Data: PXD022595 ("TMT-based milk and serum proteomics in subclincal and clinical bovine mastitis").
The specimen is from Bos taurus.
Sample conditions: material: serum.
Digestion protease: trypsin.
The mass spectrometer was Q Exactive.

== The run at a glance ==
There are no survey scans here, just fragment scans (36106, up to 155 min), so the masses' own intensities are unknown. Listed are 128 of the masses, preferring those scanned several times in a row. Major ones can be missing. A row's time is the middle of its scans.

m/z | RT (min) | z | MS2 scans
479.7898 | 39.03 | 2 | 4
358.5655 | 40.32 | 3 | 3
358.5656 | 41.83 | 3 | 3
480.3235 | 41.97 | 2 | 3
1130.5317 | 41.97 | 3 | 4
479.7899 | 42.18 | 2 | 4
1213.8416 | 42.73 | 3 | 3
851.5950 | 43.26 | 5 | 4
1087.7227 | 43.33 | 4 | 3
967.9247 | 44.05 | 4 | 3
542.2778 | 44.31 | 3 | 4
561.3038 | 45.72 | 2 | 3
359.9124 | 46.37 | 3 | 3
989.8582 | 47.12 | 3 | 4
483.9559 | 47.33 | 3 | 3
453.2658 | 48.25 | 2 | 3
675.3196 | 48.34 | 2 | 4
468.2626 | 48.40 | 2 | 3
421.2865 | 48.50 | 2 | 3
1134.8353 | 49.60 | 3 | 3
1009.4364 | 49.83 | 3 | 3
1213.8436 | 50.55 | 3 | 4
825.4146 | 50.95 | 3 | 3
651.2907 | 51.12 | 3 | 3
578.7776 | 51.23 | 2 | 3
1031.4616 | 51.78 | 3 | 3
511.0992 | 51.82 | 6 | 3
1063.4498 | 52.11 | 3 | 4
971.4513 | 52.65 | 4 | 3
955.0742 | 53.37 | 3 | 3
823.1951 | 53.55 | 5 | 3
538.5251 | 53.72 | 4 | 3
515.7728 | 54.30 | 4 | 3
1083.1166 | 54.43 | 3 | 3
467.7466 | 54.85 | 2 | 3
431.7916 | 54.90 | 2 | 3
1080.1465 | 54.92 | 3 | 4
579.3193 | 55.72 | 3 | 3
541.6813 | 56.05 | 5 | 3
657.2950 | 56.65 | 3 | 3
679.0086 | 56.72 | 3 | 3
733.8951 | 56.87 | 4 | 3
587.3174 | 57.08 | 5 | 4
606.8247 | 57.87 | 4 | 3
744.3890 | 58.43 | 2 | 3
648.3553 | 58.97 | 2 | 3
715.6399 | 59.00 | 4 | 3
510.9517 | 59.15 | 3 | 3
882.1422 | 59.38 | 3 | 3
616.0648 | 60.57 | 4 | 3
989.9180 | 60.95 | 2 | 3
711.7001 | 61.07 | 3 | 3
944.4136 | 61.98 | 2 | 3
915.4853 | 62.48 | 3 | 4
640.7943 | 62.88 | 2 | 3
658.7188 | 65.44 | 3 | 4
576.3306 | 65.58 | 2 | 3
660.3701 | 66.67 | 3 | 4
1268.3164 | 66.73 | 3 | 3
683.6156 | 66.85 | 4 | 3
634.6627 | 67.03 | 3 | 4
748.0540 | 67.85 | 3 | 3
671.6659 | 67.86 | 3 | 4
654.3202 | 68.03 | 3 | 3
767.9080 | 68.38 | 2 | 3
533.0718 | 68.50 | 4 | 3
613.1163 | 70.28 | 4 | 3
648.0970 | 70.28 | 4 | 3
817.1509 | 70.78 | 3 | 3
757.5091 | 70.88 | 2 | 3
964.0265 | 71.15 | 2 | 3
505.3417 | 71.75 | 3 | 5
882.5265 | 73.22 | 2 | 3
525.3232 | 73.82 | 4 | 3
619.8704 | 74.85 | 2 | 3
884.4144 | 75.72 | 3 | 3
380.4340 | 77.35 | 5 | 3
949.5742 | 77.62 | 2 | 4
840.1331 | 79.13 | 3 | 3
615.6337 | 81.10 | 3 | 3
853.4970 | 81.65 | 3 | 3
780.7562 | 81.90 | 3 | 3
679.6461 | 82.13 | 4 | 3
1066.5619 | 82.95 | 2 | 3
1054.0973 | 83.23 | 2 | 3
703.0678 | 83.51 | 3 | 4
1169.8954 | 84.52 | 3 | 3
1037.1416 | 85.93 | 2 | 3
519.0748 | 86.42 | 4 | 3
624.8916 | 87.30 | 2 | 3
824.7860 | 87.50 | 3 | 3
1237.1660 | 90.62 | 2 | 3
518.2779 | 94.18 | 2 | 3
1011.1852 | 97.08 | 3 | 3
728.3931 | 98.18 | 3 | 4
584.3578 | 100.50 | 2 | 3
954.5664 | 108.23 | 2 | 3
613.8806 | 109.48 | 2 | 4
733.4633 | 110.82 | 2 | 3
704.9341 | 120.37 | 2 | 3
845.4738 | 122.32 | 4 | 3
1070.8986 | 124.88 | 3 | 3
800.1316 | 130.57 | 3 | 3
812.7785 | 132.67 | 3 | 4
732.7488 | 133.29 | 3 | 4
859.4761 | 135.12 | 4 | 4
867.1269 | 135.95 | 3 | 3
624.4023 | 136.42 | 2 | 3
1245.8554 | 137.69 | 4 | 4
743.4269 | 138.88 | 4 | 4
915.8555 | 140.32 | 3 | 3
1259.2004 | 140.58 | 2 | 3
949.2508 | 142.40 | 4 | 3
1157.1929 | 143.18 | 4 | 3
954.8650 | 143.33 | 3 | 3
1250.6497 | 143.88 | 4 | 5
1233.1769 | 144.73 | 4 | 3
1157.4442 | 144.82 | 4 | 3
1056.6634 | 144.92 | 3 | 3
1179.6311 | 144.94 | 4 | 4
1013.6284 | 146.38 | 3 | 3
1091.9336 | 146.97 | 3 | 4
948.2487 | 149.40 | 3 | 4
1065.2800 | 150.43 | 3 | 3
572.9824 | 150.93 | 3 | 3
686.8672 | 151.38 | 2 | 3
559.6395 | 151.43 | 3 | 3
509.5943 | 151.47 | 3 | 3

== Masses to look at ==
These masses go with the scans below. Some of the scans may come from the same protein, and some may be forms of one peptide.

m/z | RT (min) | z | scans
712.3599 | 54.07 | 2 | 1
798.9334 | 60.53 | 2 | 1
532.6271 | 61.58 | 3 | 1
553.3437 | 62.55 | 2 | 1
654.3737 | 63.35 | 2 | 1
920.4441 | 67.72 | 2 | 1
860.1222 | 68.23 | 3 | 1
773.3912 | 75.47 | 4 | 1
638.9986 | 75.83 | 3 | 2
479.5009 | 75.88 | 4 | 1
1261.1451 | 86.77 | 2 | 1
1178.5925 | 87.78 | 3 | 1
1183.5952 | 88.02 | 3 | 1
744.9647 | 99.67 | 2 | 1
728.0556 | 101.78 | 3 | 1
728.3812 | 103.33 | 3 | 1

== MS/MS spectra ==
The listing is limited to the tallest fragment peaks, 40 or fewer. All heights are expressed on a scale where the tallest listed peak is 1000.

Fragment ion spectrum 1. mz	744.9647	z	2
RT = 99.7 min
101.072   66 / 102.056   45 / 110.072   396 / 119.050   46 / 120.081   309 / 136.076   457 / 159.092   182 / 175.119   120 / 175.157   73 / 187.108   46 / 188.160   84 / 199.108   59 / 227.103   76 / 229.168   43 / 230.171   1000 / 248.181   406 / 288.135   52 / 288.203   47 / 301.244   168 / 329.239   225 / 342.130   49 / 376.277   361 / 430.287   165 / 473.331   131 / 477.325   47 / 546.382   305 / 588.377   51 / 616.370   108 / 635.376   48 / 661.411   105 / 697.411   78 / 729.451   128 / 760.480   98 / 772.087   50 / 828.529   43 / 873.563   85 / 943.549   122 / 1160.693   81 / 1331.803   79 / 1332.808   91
First choice: (+229.16)-VTWLVDGLK(+229.16)
P(correct): 99%
From: Ig-like domain-containing protein (A0AAA9U1D2)
Matched peaks:
- 159.092: Imm-W
- 230.171: cleaved tag
- 301.244: a1
- 329.239: b1
- 376.277: y1
- 430.287: b2
- 546.382: y3
- 588.377: a3
- 616.370: b3
- 661.411: y4
- 729.451: b4
- 760.480: y5
- 828.529: b5
- 873.563: y6
- 943.549: b6
- 1160.693: y8

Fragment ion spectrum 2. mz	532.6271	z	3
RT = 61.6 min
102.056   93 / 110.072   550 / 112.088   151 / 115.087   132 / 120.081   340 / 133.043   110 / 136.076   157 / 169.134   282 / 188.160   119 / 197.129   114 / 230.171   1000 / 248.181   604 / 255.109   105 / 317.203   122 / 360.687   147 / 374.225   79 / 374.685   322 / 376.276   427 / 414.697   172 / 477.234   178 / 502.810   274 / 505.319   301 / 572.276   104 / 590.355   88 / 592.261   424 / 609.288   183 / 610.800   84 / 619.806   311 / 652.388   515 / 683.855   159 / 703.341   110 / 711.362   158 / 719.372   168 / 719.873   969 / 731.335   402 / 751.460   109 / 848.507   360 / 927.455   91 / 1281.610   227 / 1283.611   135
First choice: (+229.16)-SC(+57.02)DRPVFEK(+229.16)
P(correct): 99%
From: Complement factor H (CFH, Q28085)
Matched peaks:
- 102.056: Imm-E
- 112.088: Imm-R-NH3
- 120.081: Imm-F
- 133.043: Imm-C(cam)
- 230.171: cleaved tag
- 317.203: b1
- 374.685: b4++
- 376.276: y1
- 414.697: b5-NH3++
- 477.234: b2
- 502.810: y6++
- 505.319: y2
- 592.261: b3
- 610.800: b8++
- 652.388: y3
- 731.335: b4-NH3
- 751.460: y4
- 848.507: y5
- 927.455: b6-NH3

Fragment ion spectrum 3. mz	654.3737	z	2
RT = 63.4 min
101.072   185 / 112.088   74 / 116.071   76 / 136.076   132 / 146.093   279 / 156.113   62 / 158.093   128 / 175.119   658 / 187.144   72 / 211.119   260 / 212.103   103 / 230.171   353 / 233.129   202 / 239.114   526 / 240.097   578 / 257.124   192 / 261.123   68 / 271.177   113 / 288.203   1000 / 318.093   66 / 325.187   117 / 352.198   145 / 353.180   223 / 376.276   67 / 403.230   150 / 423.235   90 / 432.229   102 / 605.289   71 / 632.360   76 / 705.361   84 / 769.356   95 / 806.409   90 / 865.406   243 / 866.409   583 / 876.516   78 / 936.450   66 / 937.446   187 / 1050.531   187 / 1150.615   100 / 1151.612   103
First choice: (+229.16)-SDTTATLTIR
P(correct): 99%
From: Ig-like domain-containing protein (A0ABI0P7L9)
Matched peaks:
- 112.088: Imm-R-NH3
- 158.093: y1-NH3
- 175.119: y1
- 230.171: cleaved tag
- 271.177: y2-NH3
- 288.203: y2
- 432.229: b2
- 705.361: b5
- 806.409: b6
- 876.516: y8

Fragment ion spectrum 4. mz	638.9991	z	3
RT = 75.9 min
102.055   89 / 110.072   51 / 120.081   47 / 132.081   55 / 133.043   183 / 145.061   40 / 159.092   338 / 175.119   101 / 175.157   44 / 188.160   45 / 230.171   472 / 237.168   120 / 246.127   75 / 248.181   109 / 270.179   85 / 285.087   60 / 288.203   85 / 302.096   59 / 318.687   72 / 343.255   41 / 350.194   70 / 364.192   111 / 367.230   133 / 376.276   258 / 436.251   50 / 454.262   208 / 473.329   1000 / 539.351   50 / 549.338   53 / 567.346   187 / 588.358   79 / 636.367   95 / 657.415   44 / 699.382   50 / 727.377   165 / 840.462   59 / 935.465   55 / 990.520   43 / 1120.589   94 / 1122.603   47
First choice: (+229.16)-HSIC(+57.02)IN(+0.98)GEWDPK(+229.16)
P(correct): 85%
From: Complement factor H (CFH, Q28085)
Matched peaks:
- 102.055: Imm-E
- 110.072: Imm-H
- 133.043: Imm-C(cam)
- 159.092: Imm-W
- 230.171: cleaved tag
- 237.168: y2++
- 302.096: internal N(+0.98)GE
- 364.192: b4++
- 367.230: b1
- 376.276: y1
- 436.251: b2-H2O
- 454.262: b2
- 473.329: y2
- 539.351: a3
- 549.338: b3-H2O
- 567.346: b3
- 588.358: y3
- 699.382: a4
- 727.377: b4
- 840.462: b5

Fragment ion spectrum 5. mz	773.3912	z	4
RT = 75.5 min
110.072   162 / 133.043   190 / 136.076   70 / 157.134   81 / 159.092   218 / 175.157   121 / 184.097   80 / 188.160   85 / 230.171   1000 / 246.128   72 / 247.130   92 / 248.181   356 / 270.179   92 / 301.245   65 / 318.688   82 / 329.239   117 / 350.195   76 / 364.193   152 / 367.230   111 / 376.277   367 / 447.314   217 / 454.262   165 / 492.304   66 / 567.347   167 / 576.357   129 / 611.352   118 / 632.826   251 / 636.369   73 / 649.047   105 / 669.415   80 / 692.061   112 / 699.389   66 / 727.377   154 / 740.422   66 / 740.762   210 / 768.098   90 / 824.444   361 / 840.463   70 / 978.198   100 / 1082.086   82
First choice: (+229.16)-HSIC(+57.02)IN(+0.98)GEWDPK(+229.16)VDC(+57.02)NEEAK(+229.16) at M+1
P(correct): 65%
Not ruled out: (+229.16)-HSIC(+57.02)INGEWDPK(+229.16)VDC(+57.02)NEEAK(+229.16) at M+2 (25%)
The 1 Da shift has two readings: isotope or deamidation.
From: Complement factor H (CFH, Q28085)
Matched peaks (top candidate):
- 110.072: Imm-H
- 133.043: Imm-C(cam)
- 159.092: Imm-W
- 230.171: cleaved tag
- 364.193: b4++
- 367.230: b1
- 376.277: y1
- 447.314: y2
- 454.262: b2
- 567.347: b3
- 576.357: y3
- 669.415: internal DPK(+229.16)V
- 727.377: b4
- 824.444: y10++
- 840.463: b5

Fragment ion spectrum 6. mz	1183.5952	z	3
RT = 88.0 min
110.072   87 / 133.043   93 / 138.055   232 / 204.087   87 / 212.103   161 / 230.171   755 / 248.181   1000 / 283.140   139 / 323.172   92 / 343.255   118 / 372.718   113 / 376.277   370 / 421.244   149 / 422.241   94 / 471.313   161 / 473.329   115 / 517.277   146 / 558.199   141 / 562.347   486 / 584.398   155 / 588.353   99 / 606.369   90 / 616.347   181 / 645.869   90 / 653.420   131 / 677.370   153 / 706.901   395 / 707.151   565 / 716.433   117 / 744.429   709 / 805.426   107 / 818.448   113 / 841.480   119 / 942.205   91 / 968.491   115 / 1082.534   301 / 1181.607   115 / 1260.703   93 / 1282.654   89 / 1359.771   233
First choice: (+229.16)-IQLC(+57.02)PPPPQVPNAC(+57.02)DM(+15.99)TTTVNYQDGEK(+229.16) at M+1
P(correct): 80%
Not ruled out: (+229.16)-IQLC(+57.02)PPPPQVPN(+0.98)AC(+57.02)DM(+15.99)TTTVNYQDGEK(+229.16) (5%); (+229.16)-IQLC(+57.02)PPPPQVP(+15.99)NAC(+57.02)DMTTTVNYQDGEK(+229.16) at M+1 (5%)
From: Complement factor H (CFH, Q28085)
Matched peaks (top candidate):
- 133.043: Imm-C(cam)
- 230.171: cleaved tag
- 283.140: internal PNA
- 323.172: internal PPQ
- 343.255: b1
- 376.277: y1
- 422.241: internal PPQV
- 471.313: b2
- 517.277: internal PPPPQ
- 558.199: internal PNAC(+57.02)D
- 562.347: y3
- 584.398: b3
- 616.347: internal PPPPQV
- 677.370: y4
- 716.433: a4
- 744.429: b4
- 805.426: y5
- 841.480: b5
- 968.491: y6
- 1082.534: y7
- 1181.607: y8
- 1260.703: b9
- 1282.654: y9
- 1359.771: b10

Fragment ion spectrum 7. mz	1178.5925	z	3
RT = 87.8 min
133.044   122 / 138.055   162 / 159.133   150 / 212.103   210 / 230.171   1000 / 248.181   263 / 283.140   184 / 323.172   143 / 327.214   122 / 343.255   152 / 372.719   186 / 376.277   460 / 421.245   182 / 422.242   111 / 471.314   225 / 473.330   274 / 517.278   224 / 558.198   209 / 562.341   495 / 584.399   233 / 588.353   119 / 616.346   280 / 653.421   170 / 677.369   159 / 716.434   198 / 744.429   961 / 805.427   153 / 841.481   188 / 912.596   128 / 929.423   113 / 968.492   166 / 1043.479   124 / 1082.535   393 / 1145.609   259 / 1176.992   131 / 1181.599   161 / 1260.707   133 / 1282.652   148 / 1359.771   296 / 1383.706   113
First choice: (+229.16)-IQLC(+57.02)PPPPQVPNAC(+57.02)DMTTTVNYQDGEK(+229.16) at M+2
P(correct): 95%
From: Complement factor H (CFH, Q28085)
Matched peaks:
- 133.044: Imm-C(cam)
- 212.103: internal PN
- 230.171: cleaved tag
- 283.140: internal PNA
- 323.172: internal PPQ
- 343.255: b1
- 376.277: y1
- 422.242: internal PPQV
- 471.314: b2
- 517.278: internal PPPPQ
- 558.198: internal PNAC(+57.02)D
- 562.341: y3
- 584.399: b3
- 616.346: internal PPPPQV
- 677.369: y4
- 716.434: a4
- 744.429: b4
- 805.427: y5
- 841.481: b5
- 968.492: y6
- 1082.535: y7
- 1181.599: y8
- 1260.707: b9
- 1282.652: y9
- 1359.771: b10
- 1383.706: y10

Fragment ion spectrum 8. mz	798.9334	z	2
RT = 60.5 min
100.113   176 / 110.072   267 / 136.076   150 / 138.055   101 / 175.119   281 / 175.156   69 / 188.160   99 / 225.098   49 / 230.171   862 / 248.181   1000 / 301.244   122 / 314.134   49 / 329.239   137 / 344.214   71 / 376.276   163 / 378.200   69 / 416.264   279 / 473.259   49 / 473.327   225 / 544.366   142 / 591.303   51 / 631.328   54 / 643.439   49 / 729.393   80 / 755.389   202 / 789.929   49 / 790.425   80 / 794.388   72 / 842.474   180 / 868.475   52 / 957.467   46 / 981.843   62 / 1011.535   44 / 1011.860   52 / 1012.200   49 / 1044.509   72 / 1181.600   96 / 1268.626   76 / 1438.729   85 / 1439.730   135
First choice: (+229.16)-VSHSDLPTDIQR
P(correct): 99%
From: Ig-like domain-containing protein (A0AAA9U1D2)
Matched peaks:
- 110.072: Imm-H
- 175.119: y1
- 230.171: cleaved tag
- 301.244: a1
- 314.134: internal PTD
- 329.239: b1
- 591.303: b9++
- 729.393: y6
- 755.389: b5
- 789.929: precursor-H2O++
- 790.425: precursor-NH3++
- 842.474: y7
- 868.475: b6
- 1181.600: b9
- 1268.626: y11

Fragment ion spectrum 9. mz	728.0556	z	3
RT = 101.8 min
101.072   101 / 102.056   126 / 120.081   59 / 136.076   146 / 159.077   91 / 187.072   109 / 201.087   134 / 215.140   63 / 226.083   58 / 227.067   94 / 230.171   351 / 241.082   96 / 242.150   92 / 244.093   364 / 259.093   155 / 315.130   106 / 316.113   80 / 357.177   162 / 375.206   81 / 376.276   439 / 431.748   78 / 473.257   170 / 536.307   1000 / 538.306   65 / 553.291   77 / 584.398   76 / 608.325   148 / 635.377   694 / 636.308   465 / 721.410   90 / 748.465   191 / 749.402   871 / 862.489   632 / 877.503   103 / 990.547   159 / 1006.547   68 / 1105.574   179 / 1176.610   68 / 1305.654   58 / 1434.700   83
First choice: (+229.16)-ENYLIQDAEEIVC(+57.02)K(+229.16)
P(correct): 99%
From: Complement factor H (CFH, Q28085)
Matched peaks:
- 101.072: Imm-Q
- 102.056: Imm-E
- 136.076: Imm-Y
- 159.077: internal DA-CO
- 187.072: internal DA
- 201.087: internal AE
- 230.171: cleaved tag
- 241.082: internal EE-H2O
- 242.150: internal IQ
- 244.093: internal QD
- 259.093: internal EE
- 315.130: internal QDA
- 316.113: internal DAE
- 357.177: internal IQD
- 376.276: y1
- 473.257: b2
- 536.307: y2
- 608.325: a3
- 635.377: y3
- 721.410: a4
- 748.465: y4
- 749.402: b4
- 862.489: b5
- 877.503: y5
- 990.547: b6
- 1006.547: y6
- 1105.574: b7
- 1176.610: b8
- 1305.654: b9
- 1434.700: b10

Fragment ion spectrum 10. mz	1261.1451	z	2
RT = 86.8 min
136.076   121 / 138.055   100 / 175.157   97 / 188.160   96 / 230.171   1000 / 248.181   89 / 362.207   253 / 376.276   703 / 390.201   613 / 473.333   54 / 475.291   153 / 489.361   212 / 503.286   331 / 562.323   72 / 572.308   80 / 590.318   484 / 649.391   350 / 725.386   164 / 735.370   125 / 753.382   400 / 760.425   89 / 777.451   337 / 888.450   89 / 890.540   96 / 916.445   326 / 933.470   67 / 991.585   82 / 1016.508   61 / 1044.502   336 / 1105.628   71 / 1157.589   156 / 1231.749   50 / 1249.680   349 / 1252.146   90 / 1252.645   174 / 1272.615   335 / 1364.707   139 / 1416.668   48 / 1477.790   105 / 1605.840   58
First choice: (+229.16)-C(+57.02)LSYYQLDGSNTIQC(+57.02)IK(+229.16)
P(correct): 99%
From: Complement factor H (CFH, Q28085)
Matched peaks:
- 136.076: Imm-Y
- 230.171: cleaved tag
- 362.207: a1
- 376.276: y1
- 390.201: b1
- 475.291: a2
- 489.361: y2
- 503.286: b2
- 562.323: a3
- 572.308: b3-H2O
- 590.318: b3
- 649.391: y3
- 725.386: a4
- 735.370: b4-H2O
- 753.382: b4
- 760.425: y4-NH3
- 777.451: y4
- 888.450: a5
- 890.540: y5
- 916.445: b5
- 991.585: y6
- 1016.508: a6
- 1044.502: b6
- 1105.628: y7
- 1157.589: b7
- 1249.680: y9
- 1252.146: precursor-H2O++
- 1252.645: precursor-NH3++
- 1272.615: b8
- 1364.707: y10
- 1416.668: b10
- 1477.790: y11
- 1605.840: y12

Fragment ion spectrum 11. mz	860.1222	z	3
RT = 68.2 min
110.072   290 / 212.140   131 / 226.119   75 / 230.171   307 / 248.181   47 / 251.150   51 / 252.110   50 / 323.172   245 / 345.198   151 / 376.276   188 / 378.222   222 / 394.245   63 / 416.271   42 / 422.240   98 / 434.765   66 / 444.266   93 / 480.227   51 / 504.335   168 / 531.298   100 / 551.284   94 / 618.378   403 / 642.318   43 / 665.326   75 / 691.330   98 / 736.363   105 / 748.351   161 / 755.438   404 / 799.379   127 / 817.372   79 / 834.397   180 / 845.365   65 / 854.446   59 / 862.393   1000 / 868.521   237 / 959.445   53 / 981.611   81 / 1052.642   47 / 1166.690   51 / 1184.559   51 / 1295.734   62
First choice: (+229.16)-DVSC(+57.02)GNPPQVENAIIHNQK(+229.16)
P(correct): 99%
From: Complement factor H (CFH, Q28085)
Matched peaks:
- 110.072: Imm-H
- 226.119: internal PQ
- 230.171: cleaved tag
- 251.150: internal IH
- 252.110: internal HN
- 323.172: internal PPQ
- 345.198: b1
- 376.276: y1
- 378.222: y4++
- 416.271: a2
- 422.240: internal PPQV
- 434.765: y5++
- 444.266: b2
- 504.335: y2
- 531.298: b3
- 551.284: internal PPQVE
- 618.378: y3
- 665.326: internal PPQVEN
- 691.330: b4
- 748.351: b5
- 755.438: y4
- 834.397: a6
- 845.365: b6-NH3
- 854.446: precursor-NH3+++
- 862.393: b6
- 868.521: y5
- 959.445: b7
- 981.611: y6
- 1052.642: y7
- 1166.690: y8
- 1184.559: b9
- 1295.734: y9

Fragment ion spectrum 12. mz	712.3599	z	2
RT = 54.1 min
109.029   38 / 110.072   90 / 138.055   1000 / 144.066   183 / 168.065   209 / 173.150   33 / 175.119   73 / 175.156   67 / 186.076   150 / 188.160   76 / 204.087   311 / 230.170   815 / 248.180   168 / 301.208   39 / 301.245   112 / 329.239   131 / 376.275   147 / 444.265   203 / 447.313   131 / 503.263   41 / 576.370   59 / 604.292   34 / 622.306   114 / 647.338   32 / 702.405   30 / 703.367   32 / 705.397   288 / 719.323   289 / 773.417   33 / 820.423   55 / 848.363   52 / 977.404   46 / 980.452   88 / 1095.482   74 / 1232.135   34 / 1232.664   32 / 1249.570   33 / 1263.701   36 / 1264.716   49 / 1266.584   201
First choice: (+229.16)-VDC(+57.02)N(+0.98)EEAK(+229.16)
P(correct): 99%
From: Complement factor H (CFH, Q28085)
Matched peaks:
- 230.170: cleaved tag
- 301.245: a1
- 329.239: b1
- 376.275: y1
- 444.265: b2
- 447.313: y2
- 604.292: b3
- 705.397: y4
- 719.323: b4
- 820.423: y5
- 848.363: b5
- 977.404: b6
- 980.452: y6
- 1095.482: y7

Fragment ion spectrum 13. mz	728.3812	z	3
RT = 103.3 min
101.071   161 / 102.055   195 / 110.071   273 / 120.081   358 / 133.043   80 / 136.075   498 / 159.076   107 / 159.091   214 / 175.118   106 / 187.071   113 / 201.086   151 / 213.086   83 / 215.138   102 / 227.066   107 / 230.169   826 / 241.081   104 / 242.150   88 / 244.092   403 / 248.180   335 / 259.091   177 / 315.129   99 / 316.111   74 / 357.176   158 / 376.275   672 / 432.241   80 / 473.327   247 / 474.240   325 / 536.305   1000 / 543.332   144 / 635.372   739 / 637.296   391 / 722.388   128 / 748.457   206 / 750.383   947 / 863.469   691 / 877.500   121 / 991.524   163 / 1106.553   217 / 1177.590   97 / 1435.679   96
Relative to scan 9, the neutral mass is about 0.98 Da heavier. The peaks in common include scan 9's y1, y2, y3, y4 and y5. Shifted by that mass: that scan's b2 to 474.240, b4 to 750.383, b5 to 863.469, b6 to 991.524, b7 to 1106.553.
First choice: (+229.16)-EN(+0.98)YLIQDAEEIVC(+57.02)K(+229.16)
P(correct): 98%
From: Complement factor H (CFH, Q28085)
Matched peaks:
- 101.071: Imm-Q
- 102.055: Imm-E
- 133.043: Imm-C(cam)
- 136.075: Imm-Y
- 159.076: internal DA-CO
- 187.071: internal DA
- 201.086: internal AE
- 230.169: cleaved tag
- 241.081: internal EE-H2O
- 242.150: internal IQ
- 244.092: internal QD
- 259.091: internal EE
- 315.129: internal QDA
- 316.111: internal DAE
- 357.176: internal IQD
- 376.275: y1
- 474.240: b2
- 536.305: y2
- 635.372: y3
- 637.296: b3
- 722.388: a4
- 748.457: y4
- 750.383: b4
- 863.469: b5
- 877.500: y5
- 991.524: b6
- 1106.553: b7
- 1177.590: b8
- 1435.679: b10

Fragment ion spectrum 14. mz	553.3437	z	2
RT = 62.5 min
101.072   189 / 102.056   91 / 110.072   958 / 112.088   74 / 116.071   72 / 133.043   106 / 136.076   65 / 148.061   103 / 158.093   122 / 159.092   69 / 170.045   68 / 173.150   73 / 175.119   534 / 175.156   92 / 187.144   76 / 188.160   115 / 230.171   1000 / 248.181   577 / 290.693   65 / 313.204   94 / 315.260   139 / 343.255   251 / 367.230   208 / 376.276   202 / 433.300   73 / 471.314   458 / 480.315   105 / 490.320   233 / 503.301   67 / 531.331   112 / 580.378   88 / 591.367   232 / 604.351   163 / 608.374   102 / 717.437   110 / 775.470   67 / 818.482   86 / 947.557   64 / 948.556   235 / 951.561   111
Compared with scan 3, the neutral mass is about 202.06 Da lighter. The peaks in common include that scan's y1. Shifted by that mass: that scan's b5 to 503.301 (b3 here), b6 to 604.351 (b4 here).
First choice: (+229.16)-TTATLTIR
P(correct): 99%
From: Ig-like domain-containing protein (A0ABI0P7L9)
Matched peaks:
- 112.088: Imm-R-NH3
- 158.093: y1-NH3
- 175.119: y1
- 230.171: cleaved tag
- 503.301: b3
- 604.351: b4
- 717.437: b5
- 775.470: y7
- 818.482: b6

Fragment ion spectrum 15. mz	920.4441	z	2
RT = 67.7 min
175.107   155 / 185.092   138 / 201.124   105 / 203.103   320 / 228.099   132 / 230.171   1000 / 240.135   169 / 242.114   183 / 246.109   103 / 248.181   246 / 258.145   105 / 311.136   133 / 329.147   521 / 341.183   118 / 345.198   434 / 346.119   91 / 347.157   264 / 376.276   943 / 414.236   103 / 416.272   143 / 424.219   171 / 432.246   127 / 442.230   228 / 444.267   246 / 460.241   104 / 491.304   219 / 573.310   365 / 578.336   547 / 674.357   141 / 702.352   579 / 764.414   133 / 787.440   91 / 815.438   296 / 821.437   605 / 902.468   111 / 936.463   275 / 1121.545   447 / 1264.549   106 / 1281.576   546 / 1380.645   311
First choice: TTGSIVC(+57.02)GQDGWSDK(+229.16)
P(correct): 99%
From: Complement factor H (CFH, Q28085)
Matched peaks:
- 175.107: a2
- 185.092: b2-H2O
- 201.124: internal SI
- 203.103: b2
- 228.099: internal TGS-H2O
- 230.171: cleaved tag
- 240.135: internal GSI-H2O
- 242.114: b3-H2O
- 246.109: internal TGS
- 258.145: internal GSI
- 329.147: b4-H2O
- 346.119: internal C(+57.02)GQ
- 347.157: b4
- 376.276: y1
- 432.246: a5
- 442.230: b5-H2O
- 460.241: b5
- 491.304: y2
- 578.336: y3
- 764.414: y4
- 821.437: y5
- 936.463: y6
- 1121.545: y8
- 1264.549: y9-NH3
- 1281.576: y9
- 1380.645: y10

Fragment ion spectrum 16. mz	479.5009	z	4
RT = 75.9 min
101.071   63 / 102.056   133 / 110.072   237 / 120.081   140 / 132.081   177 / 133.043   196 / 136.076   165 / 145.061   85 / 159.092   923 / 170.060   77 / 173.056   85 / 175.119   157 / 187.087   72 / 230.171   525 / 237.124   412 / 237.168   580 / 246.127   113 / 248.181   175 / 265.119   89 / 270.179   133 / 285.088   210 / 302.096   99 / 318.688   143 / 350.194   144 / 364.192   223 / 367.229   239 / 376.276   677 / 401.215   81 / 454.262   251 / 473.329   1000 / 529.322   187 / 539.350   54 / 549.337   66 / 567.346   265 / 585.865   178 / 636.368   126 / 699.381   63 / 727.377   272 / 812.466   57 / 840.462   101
Same neutral mass as scan 4, in a different charge state and at about the same time. Recurring here: scan 4's b2, b3, b4, b4++, b5, y1, y2 and y2++.
First choice: (+229.16)-HSIC(+57.02)IN(+0.98)GEWDPK(+229.16)
P(correct): 90%
From: Complement factor H (CFH, Q28085)
Matched peaks:
- 102.056: Imm-E
- 110.072: Imm-H
- 133.043: Imm-C(cam)
- 145.061: internal N(+0.98)G-CO
- 159.092: Imm-W
- 173.056: internal N(+0.98)G
- 230.171: cleaved tag
- 237.168: y2++
- 364.192: b4++
- 367.229: b1
- 376.276: y1
- 454.262: b2
- 473.329: y2
- 539.350: a3
- 549.337: b3-H2O
- 567.346: b3
- 699.381: a4
- 727.377: b4
- 812.466: a5
- 840.462: b5

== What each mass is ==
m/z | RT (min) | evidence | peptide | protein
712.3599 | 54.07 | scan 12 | (+229.16)-VDC(+57.02)N(+0.98)EEAK(+229.16) | CFH
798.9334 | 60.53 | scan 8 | (+229.16)-VSHSDLPTDIQR | Ig-like domain-containing protein (A0AAA9U1D2)
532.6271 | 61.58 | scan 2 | (+229.16)-SC(+57.02)DRPVFEK(+229.16) | CFH
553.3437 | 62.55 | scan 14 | (+229.16)-TTATLTIR | Ig-like domain-containing protein (A0ABI0P7L9)
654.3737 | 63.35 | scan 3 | (+229.16)-SDTTATLTIR | Ig-like domain-containing protein (A0ABI0P7L9)
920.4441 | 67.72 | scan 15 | TTGSIVC(+57.02)GQDGWSDK(+229.16) | CFH
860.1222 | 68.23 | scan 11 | (+229.16)-DVSC(+57.02)GNPPQVENAIIHNQK(+229.16) | CFH
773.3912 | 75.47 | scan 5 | (+229.16)-HSIC(+57.02)IN(+0.98)GEWDPK(+229.16)VDC(+57.02)NEEAK(+229.16) at M+1 (uncertain) | CFH
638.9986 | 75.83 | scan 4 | (+229.16)-HSIC(+57.02)IN(+0.98)GEWDPK(+229.16) | CFH
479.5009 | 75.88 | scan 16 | (+229.16)-HSIC(+57.02)IN(+0.98)GEWDPK(+229.16) | CFH
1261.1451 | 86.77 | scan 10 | (+229.16)-C(+57.02)LSYYQLDGSNTIQC(+57.02)IK(+229.16) | CFH
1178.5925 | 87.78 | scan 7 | (+229.16)-IQLC(+57.02)PPPPQVPNAC(+57.02)DMTTTVNYQDGEK(+229.16) at M+2 | CFH
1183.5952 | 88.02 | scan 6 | (+229.16)-IQLC(+57.02)PPPPQVPNAC(+57.02)DM(+15.99)TTTVNYQDGEK(+229.16) at M+1 (modification uncertain) | CFH
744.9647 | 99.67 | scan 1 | (+229.16)-VTWLVDGLK(+229.16) | Ig-like domain-containing protein (A0AAA9U1D2)
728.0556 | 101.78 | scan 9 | (+229.16)-ENYLIQDAEEIVC(+57.02)K(+229.16) | CFH
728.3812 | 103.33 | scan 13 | (+229.16)-EN(+0.98)YLIQDAEEIVC(+57.02)K(+229.16) | CFH

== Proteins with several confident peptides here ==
- Scans 1 and 8: 2 peptides of Ig-like domain-containing protein (A0AAA9U1D2). These scans cover residues 157-165 and 312-323 of its 770 residues.
- Scans 2, 4, 5, 6, 7, 9, 10, 11, 12, 13, 15 and 16: 9 peptides of Complement factor H (CFH, Q28085). These scans cover residues 506-514, 545-559, 788-834, 841-854, 1026-1042 and 1053-1071 of its 1236 residues.
- Scans 3 and 14: 2 peptides of Ig-like domain-containing protein (A0ABI0P7L9). These scans cover residues 66-75 of its 108 residues.